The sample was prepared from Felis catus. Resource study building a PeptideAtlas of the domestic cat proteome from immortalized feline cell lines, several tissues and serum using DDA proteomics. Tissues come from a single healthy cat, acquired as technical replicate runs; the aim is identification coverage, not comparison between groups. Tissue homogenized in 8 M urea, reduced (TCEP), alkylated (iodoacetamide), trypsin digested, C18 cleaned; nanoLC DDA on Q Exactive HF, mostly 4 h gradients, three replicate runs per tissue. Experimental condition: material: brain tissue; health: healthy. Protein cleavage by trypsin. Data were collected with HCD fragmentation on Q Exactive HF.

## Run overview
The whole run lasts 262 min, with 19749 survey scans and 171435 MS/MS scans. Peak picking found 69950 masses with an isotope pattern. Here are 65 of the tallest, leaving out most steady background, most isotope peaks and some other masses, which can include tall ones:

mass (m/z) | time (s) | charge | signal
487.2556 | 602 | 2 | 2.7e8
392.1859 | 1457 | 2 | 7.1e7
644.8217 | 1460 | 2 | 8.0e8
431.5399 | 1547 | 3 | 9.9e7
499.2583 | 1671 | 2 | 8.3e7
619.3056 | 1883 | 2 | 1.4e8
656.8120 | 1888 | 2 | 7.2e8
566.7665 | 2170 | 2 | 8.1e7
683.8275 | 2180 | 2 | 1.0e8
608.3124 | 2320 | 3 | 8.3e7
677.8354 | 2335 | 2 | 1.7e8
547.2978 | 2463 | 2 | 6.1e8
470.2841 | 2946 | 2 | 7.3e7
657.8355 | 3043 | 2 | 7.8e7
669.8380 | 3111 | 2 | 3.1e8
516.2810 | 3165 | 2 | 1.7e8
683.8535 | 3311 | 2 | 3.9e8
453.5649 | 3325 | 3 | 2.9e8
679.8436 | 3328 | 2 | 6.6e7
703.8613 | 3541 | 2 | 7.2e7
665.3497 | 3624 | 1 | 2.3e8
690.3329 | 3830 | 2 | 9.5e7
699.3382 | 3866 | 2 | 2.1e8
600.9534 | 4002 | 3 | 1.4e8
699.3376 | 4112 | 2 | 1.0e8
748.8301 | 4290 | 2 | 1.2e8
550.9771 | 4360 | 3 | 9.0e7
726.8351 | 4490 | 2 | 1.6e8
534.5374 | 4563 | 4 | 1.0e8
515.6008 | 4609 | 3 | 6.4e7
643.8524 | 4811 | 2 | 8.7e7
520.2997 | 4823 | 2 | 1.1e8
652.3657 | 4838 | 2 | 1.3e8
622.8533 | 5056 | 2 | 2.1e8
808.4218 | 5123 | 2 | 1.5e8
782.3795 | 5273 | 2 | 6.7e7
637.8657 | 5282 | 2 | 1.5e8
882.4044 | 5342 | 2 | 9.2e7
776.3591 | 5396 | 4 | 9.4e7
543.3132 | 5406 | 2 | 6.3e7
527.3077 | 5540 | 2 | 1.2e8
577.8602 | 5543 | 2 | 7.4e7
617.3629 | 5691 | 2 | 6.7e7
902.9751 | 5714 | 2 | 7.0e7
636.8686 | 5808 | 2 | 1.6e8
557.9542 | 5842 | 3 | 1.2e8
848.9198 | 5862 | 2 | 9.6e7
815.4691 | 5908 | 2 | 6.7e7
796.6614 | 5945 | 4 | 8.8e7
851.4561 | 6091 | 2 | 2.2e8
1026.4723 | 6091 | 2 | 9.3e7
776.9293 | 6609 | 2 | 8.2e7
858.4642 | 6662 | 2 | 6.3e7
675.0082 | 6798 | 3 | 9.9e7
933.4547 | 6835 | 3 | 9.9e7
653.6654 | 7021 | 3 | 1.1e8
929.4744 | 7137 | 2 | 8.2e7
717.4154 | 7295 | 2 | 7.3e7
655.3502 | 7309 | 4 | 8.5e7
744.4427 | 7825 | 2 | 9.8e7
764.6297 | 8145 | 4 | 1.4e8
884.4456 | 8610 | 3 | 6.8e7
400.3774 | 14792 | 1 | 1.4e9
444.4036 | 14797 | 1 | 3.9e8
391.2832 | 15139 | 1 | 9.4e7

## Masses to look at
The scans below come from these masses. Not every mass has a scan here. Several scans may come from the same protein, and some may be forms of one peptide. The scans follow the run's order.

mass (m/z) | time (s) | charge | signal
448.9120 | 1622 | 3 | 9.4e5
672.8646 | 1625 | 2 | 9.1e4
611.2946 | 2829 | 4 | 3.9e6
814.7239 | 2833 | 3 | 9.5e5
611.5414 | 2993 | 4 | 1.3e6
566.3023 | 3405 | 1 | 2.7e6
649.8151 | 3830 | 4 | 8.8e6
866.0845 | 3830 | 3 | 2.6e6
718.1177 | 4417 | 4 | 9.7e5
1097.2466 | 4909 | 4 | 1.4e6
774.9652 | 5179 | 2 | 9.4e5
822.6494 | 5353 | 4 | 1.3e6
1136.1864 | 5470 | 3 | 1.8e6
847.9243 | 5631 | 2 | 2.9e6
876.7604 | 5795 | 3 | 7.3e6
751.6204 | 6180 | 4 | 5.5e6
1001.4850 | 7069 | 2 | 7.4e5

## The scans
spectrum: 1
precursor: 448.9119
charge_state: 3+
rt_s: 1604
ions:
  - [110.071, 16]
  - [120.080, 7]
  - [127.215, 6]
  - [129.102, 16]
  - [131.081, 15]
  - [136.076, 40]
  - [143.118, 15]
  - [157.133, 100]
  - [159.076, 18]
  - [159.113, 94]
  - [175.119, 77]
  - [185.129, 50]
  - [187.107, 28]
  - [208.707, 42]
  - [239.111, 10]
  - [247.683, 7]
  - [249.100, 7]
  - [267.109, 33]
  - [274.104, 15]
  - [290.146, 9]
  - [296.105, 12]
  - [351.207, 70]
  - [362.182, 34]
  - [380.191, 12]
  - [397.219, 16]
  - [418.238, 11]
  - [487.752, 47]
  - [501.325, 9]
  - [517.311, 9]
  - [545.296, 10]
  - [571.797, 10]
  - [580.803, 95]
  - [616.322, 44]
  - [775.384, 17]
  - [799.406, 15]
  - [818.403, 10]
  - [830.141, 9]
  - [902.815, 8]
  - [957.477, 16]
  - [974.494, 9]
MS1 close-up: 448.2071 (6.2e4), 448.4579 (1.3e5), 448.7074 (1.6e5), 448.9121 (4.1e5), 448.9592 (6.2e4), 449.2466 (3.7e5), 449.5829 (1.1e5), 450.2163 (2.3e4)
Interpretation: LASVSADAEVARR (firm)
Protein: Microtubule-associated protein (MAP2, A0ABI7YUH5)
Fragment annotation:
131.081 int. AS-CO
157.133 a2
159.076 int. AS
159.113 int. SV-CO
175.119 y1
185.129 b2
187.107 int. SV
274.104 int. SAD
351.207 y6++
487.752 y9++
501.325 y4
571.797 y11-H2O++
580.803 y11++
616.322 y12++
799.406 y7-NH3
957.477 y9-NH3
974.494 y9

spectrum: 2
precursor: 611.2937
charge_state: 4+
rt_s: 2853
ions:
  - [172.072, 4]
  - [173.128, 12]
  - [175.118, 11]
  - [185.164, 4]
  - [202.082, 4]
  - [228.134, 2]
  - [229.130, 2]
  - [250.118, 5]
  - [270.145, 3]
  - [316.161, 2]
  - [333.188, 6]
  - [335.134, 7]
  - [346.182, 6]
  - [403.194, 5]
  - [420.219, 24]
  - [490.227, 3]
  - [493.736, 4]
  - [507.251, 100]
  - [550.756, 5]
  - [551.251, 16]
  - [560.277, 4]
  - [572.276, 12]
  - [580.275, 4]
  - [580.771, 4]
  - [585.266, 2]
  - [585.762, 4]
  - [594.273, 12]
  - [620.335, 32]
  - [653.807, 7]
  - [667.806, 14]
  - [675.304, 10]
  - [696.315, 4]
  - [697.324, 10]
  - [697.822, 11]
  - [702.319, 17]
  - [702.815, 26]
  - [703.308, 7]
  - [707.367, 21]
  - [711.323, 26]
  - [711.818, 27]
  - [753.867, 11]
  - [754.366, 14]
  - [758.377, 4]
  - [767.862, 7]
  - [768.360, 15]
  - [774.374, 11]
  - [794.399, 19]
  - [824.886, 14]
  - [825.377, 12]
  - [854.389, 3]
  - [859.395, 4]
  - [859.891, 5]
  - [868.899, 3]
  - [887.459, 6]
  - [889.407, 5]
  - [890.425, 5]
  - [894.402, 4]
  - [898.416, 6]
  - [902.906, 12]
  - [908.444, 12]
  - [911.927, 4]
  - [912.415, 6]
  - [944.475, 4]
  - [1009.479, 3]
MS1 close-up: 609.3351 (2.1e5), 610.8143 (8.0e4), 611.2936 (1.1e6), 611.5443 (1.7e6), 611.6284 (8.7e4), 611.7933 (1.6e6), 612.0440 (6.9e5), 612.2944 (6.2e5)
Interpretation: RGVSGDREENSFSLNSSISSSAR (firm)
Protein: Microtubule-associated protein (MAP2, A0ABI7YUH5)
Fragment annotation:
175.118 y1
202.082 int. NS
228.134 int. LN
229.130 b5++
316.161 y3-NH3
333.188 y3
403.194 y4-NH3
420.219 y4
490.227 y5-NH3
493.736 b9++
507.251 y5
550.756 b10++
572.276 b6
585.266 b11-H2O++
585.762 b11-NH3++
594.273 b11++
620.335 y6
667.806 b12++
702.319 b13-H2O++
702.815 b13-NH3++
707.367 y7
711.323 b13++
767.862 b14++
794.399 y8
824.886 b15++
859.395 b16-H2O++
859.891 b16-NH3++
890.425 y9-H2O
902.906 b17-H2O++
908.444 y9

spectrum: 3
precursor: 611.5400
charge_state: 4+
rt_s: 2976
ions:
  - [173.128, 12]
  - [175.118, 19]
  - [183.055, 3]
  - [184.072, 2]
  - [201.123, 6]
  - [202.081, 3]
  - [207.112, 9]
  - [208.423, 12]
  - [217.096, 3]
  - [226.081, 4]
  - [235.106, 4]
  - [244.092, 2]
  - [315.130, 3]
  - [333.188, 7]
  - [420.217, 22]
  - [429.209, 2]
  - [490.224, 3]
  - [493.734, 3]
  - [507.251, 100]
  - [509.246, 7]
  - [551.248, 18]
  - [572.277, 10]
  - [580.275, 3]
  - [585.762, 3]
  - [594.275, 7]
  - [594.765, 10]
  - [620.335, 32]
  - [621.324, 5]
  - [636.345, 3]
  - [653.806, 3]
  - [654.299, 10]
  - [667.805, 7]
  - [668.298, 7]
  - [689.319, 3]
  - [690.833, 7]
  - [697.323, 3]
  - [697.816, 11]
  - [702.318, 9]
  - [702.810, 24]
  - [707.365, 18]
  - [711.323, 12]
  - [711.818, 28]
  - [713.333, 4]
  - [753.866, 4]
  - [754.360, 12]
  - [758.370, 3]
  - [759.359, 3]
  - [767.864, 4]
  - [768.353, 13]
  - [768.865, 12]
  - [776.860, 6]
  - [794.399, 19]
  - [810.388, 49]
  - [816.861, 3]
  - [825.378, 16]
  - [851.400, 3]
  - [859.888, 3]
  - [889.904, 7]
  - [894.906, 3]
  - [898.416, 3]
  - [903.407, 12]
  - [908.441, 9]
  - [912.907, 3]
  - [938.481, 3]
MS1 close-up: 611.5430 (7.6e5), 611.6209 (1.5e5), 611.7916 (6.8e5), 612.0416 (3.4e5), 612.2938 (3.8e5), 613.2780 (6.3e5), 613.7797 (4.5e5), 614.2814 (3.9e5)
Compared with scan 2, this peptide measures about 0.99 Da heavier. Recurring here: that scan's y1, y3, y4, y5, y6, y7, y8 and y9. Shifted by that mass, divided by the ion's charge: that scan's b10++ to 551.248, b11++ to 594.765, b12++ to 668.298, b13++ to 711.818, b14++ to 768.353.
Interpretation: RGVSGDREEN[+0.9840]SFSLNSSISSSAR (firm)
Protein: Microtubule-associated protein (MAP2, A0ABI7YUH5)
Fragment annotation:
173.128 int. SL-CO
175.118 y1
184.072 int. NS-H2O
201.123 int. SL
202.081 int. NS
207.112 int. SF-CO
217.096 int. SF-H2O
235.106 int. SF
333.188 y3
420.217 y4
429.209 b8++
490.224 y5-NH3
493.734 b9++
507.251 y5
551.248 b10++
572.277 b6
585.762 b11-H2O++
594.765 b11++
620.335 y6
668.298 b12++
702.810 b13-H2O++
707.365 y7
711.818 b13++
768.353 b14++
794.399 y8
816.861 b15-NH3++
825.378 b15++
859.888 b16-H2O++
903.407 b17-H2O++
908.441 y9

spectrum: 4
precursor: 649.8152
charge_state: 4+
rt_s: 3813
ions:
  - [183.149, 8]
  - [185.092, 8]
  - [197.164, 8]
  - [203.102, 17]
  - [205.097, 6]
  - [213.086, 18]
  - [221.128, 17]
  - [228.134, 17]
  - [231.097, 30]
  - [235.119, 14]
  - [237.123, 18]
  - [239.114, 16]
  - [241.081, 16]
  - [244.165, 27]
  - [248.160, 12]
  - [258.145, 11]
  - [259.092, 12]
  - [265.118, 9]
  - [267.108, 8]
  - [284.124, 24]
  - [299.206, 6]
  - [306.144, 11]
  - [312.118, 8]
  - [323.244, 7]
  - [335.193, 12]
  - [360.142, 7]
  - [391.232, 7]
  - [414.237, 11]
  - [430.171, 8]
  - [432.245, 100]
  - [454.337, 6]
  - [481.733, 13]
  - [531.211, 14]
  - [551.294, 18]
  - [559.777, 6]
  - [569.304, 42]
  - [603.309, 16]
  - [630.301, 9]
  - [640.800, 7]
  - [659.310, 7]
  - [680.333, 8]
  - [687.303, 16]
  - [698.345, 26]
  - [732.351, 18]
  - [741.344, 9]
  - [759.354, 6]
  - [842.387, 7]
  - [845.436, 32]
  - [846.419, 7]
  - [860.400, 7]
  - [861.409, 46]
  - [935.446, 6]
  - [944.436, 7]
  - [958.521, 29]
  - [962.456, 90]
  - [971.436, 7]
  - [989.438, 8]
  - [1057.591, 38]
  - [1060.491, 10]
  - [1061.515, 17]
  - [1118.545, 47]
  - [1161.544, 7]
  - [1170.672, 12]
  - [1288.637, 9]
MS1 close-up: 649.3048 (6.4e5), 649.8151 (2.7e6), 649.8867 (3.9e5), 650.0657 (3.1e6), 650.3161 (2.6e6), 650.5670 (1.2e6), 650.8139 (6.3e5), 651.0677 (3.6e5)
Interpretation: ATEEASDKVETFGLGVTYEHPSTK (firm)
Protein: Microtubule-associated protein (MAP2, A0ABI7YUH5)
Fragment annotation:
185.092 int. PS
203.102 int. TE-CO
205.097 int. FG
213.086 int. TE-H2O
228.134 int. GLG
231.097 int. TE
235.119 int. HP
237.123 int. TY-CO
239.114 int. EH-CO
241.081 int. EE-H2O
248.160 y2
258.145 int. GVT
259.092 int. EE
265.118 int. TY
267.108 int. EH
284.124 b3-H2O
306.144 int. TFG
335.193 y3
360.142 int. TEE
414.237 y4-H2O
430.171 int. YEH
432.245 y4
481.733 y8++
551.294 y5-H2O
559.777 y10++
569.304 y5
680.333 y6-H2O
698.345 y6
759.354 b15-H2O++
861.409 y7
962.456 y8
1061.515 y9
1118.545 y10
Probable co-eluting peptide: KLVILEGELER, charge 2, m/z 649.89; its peaks: b4 454.337, y5 603.309, y6 732.351, y7 845.436, y8 958.521, y9 1057.591, y10 1170.672

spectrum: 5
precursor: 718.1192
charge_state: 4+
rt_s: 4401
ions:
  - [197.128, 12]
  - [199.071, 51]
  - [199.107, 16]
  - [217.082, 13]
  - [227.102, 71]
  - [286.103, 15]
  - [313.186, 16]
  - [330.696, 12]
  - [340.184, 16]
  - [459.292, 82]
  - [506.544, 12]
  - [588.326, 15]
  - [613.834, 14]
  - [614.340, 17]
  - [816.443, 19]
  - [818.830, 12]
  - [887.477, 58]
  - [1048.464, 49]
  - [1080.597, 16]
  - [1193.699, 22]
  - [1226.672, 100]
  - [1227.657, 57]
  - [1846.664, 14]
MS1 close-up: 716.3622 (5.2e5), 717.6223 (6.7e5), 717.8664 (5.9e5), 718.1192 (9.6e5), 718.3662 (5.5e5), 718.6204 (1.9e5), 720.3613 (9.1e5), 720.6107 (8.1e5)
Interpretation: DTSPPAAEKAETGLSSVPEIAEVEPSKK via the M+2 peak (tentative)
Protein: Microtubule-associated protein (MAP2, A0ABI7YUH5), if the peptide is right
Fragment annotation:
197.128 int. VP
199.071 b2-H2O
199.107 int. PE-CO
217.082 b2
227.102 int. PE
286.103 b3-H2O
313.186 int. PSK
340.184 int. PEI
459.292 y4
588.326 y5
613.834 y11++
614.340 y11++ M+1
816.443 y7
887.477 y8
1226.672 y11

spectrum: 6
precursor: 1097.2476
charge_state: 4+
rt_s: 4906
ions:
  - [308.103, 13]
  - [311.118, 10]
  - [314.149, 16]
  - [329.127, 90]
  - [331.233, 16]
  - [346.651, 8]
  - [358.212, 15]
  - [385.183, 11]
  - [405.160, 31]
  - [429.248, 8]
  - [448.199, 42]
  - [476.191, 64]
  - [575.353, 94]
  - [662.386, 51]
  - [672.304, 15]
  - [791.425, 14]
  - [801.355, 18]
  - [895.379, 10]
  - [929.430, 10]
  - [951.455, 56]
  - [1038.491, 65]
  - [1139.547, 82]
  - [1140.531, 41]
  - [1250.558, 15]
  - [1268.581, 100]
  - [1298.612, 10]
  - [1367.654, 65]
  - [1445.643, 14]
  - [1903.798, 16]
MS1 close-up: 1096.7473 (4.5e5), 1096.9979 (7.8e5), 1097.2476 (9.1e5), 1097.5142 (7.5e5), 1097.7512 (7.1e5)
Interpretation: APC[+57.0215]FPVESKEEEEQIEGEKATGEENAQVETSC[+57.0215]ESPFLAK via the M+2 peak (tentative); or APC[+57.0215]FPVESKEEEEQIEGEKATGEEN[+0.9840]AQVETSC[+57.0215]ESPFLAK via the M+1 peak (speculative); or APC[+57.0215]FPVESKEEEEQ[+0.9840]IEGEKATGEENAQVETSC[+57.0215]ESPFLAK via the M+1 peak (speculative)
Protein: Microtubule-associated protein (MAP2, A0ABI7YUH5)
Fragment annotation, taking the likeliest candidate:
308.103 int. C[+57.0215]F
311.118 b3-H2O
329.127 b3
331.233 y3
358.212 int. PFL
405.160 int. PC[+57.0215]F
429.248 int. PFLA
448.199 a4
476.191 b4
575.353 y5
662.386 y6
672.304 b6
791.425 y7
801.355 b7
951.455 y8
1038.491 y9
1139.547 y10
1250.558 y11-H2O
1268.581 y11
1367.654 y12

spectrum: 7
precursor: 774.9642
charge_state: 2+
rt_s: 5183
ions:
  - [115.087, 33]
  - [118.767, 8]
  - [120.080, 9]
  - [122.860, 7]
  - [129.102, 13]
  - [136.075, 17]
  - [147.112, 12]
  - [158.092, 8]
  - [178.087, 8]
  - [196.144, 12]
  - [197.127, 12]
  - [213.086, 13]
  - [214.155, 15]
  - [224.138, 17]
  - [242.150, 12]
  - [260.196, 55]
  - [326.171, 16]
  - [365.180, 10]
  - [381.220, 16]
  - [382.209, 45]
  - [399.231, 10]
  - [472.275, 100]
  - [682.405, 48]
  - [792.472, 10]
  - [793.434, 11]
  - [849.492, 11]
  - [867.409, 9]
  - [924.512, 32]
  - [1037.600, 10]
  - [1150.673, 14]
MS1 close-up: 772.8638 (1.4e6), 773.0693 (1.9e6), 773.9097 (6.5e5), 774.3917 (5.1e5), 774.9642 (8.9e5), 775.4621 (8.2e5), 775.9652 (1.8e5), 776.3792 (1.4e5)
Interpretation: QLRLINQPLPDLK via the M+1 peak (good); or Q[+0.9840]LRLINQPLPDLK (speculative)
Protein: Microtubule-associated protein (MAP2, A0ABI7YUH5)
Fragment annotation, taking the likeliest candidate:
129.102 y1-H2O
147.112 y1
213.086 int. PD
214.155 a2
224.138 b2-H2O
242.150 b2
260.196 y2
326.171 int. LPD
381.220 b3-NH3
472.275 y4
682.405 y6
792.472 y7-H2O
793.434 y7-NH3
849.492 b7-NH3
924.512 y8
1037.600 y9
1150.673 y10

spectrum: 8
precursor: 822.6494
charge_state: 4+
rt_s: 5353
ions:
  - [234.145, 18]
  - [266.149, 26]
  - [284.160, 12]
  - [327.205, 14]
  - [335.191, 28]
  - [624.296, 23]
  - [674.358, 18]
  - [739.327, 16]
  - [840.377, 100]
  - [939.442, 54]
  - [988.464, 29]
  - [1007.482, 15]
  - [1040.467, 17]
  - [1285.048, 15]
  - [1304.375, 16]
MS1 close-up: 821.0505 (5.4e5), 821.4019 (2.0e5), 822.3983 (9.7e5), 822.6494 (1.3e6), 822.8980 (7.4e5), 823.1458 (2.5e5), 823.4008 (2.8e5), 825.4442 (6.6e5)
Interpretation: GQDTTRDTLKQDSFPVSLEQTVTDSAMTSK via the M+1 peak (tentative)
Protein: Microtubule-associated protein (MAP2, A0ABI7YUH5), if the peptide is right
Fragment annotation:
234.145 y2
266.149 int. PVS-H2O
284.160 int. PVS
335.191 y3
624.296 y6
739.327 y7
840.377 y8
939.442 y9
988.464 b9

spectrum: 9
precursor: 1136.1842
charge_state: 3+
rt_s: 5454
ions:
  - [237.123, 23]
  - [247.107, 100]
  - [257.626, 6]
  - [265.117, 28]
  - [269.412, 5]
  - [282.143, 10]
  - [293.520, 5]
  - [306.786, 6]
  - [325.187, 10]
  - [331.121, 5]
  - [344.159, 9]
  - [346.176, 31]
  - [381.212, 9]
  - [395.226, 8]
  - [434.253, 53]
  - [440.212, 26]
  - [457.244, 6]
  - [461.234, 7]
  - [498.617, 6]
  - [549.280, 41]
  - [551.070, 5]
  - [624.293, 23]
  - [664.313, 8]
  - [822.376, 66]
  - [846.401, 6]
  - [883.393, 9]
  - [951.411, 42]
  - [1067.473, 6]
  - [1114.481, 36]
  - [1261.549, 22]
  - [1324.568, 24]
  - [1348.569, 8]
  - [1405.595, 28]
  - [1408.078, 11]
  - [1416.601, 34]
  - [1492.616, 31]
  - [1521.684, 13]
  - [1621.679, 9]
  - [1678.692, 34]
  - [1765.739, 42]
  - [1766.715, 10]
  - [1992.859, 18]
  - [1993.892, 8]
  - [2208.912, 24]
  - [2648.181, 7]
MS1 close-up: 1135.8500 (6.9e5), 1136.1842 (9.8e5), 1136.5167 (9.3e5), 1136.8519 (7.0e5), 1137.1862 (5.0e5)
Interpretation: YTVPLPSPVQDSENLSGESGSFYEGTDDKMR via the M+1 peak (firm)
Protein: Microtubule-associated protein (MAP2, A0ABI7YUH5)
Fragment annotation:
237.123 a2
247.107 b2-H2O
265.117 b2
282.143 int. PSP
325.187 int. PVQ
331.121 int. QDS
346.176 b3-H2O
381.212 int. PSPV
395.226 int. PLPS
434.253 y3
440.212 int. PVQD
461.234 b4
549.280 y4
624.293 int. PSPVQD
664.313 y5
822.376 y7
951.411 y8
1114.481 y9
1261.549 y10
1324.568 y24++
1348.569 y11
1405.595 y12
1408.078 y26-NH3++
1416.601 y26++
1492.616 y13
1521.684 y28++
1621.679 y14
1678.692 y15
1765.739 y16
1992.859 y18
2208.912 y20
2648.181 y24

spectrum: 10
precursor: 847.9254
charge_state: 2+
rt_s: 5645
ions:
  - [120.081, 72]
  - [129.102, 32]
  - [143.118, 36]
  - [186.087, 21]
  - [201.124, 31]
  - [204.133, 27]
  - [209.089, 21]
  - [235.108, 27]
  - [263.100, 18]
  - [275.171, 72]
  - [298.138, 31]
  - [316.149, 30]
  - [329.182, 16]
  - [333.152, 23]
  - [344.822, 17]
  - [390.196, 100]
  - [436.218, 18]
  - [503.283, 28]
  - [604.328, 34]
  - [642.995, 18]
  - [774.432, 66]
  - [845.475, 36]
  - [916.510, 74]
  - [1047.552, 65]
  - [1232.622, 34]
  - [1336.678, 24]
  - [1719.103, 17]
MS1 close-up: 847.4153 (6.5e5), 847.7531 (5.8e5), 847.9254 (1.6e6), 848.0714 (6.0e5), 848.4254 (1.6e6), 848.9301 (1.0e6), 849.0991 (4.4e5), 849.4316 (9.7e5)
Interpretation: ISDFGQMAAGLTIDAGK (firm)
Protein: Microtubule-associated protein (MAP2, A0ABI7YUH5)
Fragment annotation:
120.081 imm(F)
129.102 y1-H2O
186.087 int. GQ
201.124 b2
204.133 y2
235.108 int. DF-CO
263.100 int. DF
275.171 y3
298.138 b3-H2O
316.149 b3
390.196 y4
503.283 y5
604.328 y6
774.432 y8
845.475 y9
916.510 y10
1047.552 y11
1232.622 y13

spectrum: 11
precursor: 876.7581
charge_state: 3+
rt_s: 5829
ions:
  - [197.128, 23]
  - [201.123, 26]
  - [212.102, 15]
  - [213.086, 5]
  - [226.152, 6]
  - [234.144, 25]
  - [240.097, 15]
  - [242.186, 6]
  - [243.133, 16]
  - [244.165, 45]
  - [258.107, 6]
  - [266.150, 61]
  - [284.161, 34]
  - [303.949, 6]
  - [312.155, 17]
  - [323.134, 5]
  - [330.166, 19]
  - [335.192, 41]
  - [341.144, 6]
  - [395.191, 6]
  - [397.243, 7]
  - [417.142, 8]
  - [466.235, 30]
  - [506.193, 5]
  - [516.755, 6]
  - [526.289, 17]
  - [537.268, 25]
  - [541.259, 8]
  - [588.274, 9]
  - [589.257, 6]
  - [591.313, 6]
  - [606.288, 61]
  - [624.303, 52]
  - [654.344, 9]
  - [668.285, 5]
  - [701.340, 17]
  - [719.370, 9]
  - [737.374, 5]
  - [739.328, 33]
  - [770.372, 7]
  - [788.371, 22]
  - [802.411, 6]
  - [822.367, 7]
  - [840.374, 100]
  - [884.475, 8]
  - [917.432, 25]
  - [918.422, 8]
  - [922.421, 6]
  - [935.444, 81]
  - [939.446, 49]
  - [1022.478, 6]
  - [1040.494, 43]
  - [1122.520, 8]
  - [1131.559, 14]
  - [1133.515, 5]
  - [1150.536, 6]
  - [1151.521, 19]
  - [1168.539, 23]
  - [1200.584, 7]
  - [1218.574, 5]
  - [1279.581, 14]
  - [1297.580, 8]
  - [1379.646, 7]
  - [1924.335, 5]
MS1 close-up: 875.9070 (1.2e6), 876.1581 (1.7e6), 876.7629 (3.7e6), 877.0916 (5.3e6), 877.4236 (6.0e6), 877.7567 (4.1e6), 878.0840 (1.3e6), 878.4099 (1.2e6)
Interpretation: DTLKQDSFPVSLEQTVTDSAMTSK (firm)
Protein: Microtubule-associated protein (MAP2, A0ABI7YUH5)
Fragment annotation:
197.128 int. PV
201.123 int. SL
234.144 y2
240.097 int. EQ-H2O
242.186 int. LK
243.133 int. LE
258.107 int. EQ
266.150 int. PVS-H2O
284.161 int. PVS
312.155 b3-H2O
330.166 b3
335.192 y3
397.243 int. PVSL
466.235 y4
516.755 b9++
526.289 int. PVSLE
537.268 y5
606.288 y6-H2O
624.303 y6
654.344 int. PVSLEQ
701.340 b6
739.328 y7
770.372 b7-H2O
788.371 b7
822.367 y8-H2O
840.374 y8
917.432 b8-H2O
918.422 b8-NH3
922.421 y9-NH3
935.444 b8
939.446 y9
1022.478 y10-H2O
1040.494 y10
1131.559 b10
1150.536 y11-H2O
1151.521 y11-NH3
1168.539 y11
1200.584 b11-H2O
1279.581 y12-H2O
1297.580 y12

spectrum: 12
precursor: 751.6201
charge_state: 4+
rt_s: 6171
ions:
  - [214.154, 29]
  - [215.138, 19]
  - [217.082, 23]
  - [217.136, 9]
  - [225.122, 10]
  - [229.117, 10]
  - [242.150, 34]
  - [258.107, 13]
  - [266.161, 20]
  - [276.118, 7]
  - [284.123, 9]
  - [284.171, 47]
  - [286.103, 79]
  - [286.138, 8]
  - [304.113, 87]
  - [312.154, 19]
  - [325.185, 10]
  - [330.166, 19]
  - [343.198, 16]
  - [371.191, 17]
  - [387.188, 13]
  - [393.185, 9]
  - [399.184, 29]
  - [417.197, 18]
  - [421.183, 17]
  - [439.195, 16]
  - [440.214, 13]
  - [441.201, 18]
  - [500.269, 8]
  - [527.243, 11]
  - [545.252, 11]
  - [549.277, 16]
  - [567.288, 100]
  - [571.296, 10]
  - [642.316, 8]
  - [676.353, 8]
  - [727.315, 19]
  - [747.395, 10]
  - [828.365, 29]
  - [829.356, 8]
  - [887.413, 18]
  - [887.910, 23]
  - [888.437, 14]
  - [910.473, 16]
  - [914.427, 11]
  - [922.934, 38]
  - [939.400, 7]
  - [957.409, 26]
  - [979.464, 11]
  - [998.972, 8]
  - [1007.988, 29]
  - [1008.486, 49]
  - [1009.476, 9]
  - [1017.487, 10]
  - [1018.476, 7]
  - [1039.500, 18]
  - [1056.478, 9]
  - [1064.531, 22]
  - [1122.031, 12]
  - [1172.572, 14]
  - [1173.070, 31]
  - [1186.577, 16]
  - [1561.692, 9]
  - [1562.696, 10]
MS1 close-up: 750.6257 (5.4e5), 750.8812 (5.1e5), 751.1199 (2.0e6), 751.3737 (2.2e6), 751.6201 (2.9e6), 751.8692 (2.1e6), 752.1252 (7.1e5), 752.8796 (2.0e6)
Interpretation: SDTLQITDLGIAGVREEFVETC[+57.0215]PGEHK via the M+2 peak (firm)
Protein: Microtubule-associated protein (MAP2, A0ABI7YUH5)
Fragment annotation:
214.154 int. LQ-CO
215.138 int. TL
217.082 int. DT
229.117 int. DL
242.150 int. LQ
266.161 y2-H2O
276.118 a3
284.123 int. PGE
284.171 y2
286.103 b3-H2O
286.138 int. DLG
304.113 b3
312.154 int. DTL-H2O
325.185 int. TLQ-H2O
330.166 int. DTL
343.198 int. TLQ
387.188 int. TDLG
399.184 b4-H2O
417.197 b4
421.183 int. PGEH
527.243 b5-H2O
545.252 b5
549.277 y5-H2O
567.288 y5
727.315 y6
828.365 y7
887.413 y15++
887.910 y15++ M+1
914.427 y16-NH3++
922.934 y16++
939.400 y8-H2O
957.409 y8
979.464 y17++
998.972 y18-H2O++
1007.988 y18++
1008.486 y18++ M+1
1056.478 y9
1064.531 y19++
1122.031 y20++
1172.572 y21++
1173.070 y21++ M+1

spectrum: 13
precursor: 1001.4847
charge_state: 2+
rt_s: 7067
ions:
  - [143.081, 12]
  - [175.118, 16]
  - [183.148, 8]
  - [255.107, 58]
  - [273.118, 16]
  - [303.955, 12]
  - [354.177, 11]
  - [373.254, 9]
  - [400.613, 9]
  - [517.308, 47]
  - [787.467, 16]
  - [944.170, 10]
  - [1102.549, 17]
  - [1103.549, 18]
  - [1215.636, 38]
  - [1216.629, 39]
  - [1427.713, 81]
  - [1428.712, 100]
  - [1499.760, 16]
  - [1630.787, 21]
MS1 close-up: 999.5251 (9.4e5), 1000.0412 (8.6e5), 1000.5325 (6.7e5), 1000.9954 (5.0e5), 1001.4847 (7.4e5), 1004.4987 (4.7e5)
Interpretation: unassigned

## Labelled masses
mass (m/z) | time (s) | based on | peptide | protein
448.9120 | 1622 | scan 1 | LASVSADAEVARR | MAP2
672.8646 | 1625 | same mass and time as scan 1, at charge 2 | LASVSADAEVARR | MAP2
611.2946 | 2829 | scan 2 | RGVSGDREENSFSLNSSISSSAR | MAP2
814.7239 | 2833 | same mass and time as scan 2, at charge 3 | RGVSGDREENSFSLNSSISSSAR | MAP2
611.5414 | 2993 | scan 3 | RGVSGDREEN[+0.9840]SFSLNSSISSSAR | MAP2
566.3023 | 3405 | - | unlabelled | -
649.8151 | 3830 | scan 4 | ATEEASDKVETFGLGVTYEHPSTK | MAP2
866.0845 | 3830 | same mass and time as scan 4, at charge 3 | ATEEASDKVETFGLGVTYEHPSTK | MAP2
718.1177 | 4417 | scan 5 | DTSPPAAEKAETGLSSVPEIAEVEPSKK via the M+2 peak (uncertain) | MAP2, if the peptide is right
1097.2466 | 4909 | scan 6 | APC[+57.0215]FPVESKEEEEQIEGEKATGEENAQVETSC[+57.0215]ESPFLAK via the M+2 peak (uncertain) | MAP2
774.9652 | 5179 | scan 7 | QLRLINQPLPDLK via the M+1 peak | MAP2
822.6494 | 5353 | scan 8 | GQDTTRDTLKQDSFPVSLEQTVTDSAMTSK via the M+1 peak (uncertain) | MAP2, if the peptide is right
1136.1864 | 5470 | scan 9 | YTVPLPSPVQDSENLSGESGSFYEGTDDKMR via the M+1 peak | MAP2
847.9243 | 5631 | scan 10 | ISDFGQMAAGLTIDAGK | MAP2
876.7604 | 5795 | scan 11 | DTLKQDSFPVSLEQTVTDSAMTSK | MAP2
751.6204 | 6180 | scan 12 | SDTLQITDLGIAGVREEFVETC[+57.0215]PGEHK via the M+2 peak | MAP2
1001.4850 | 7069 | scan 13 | unlabelled | -

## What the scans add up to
- Scans 1, 2, 3, 4, 6, 7, 9, 10, 11 and 12: 9 peptides of Microtubule-associated protein (MAP2, A0ABI7YUH5). These scans cover residues 657-680, 922-960, 986-998, 1042-1072, 1146-1169, 1224-1240, 1426-1452, 1726-1748 and 1833-1845 of its 2001 residues. Scans 5 and 8 may belong here too.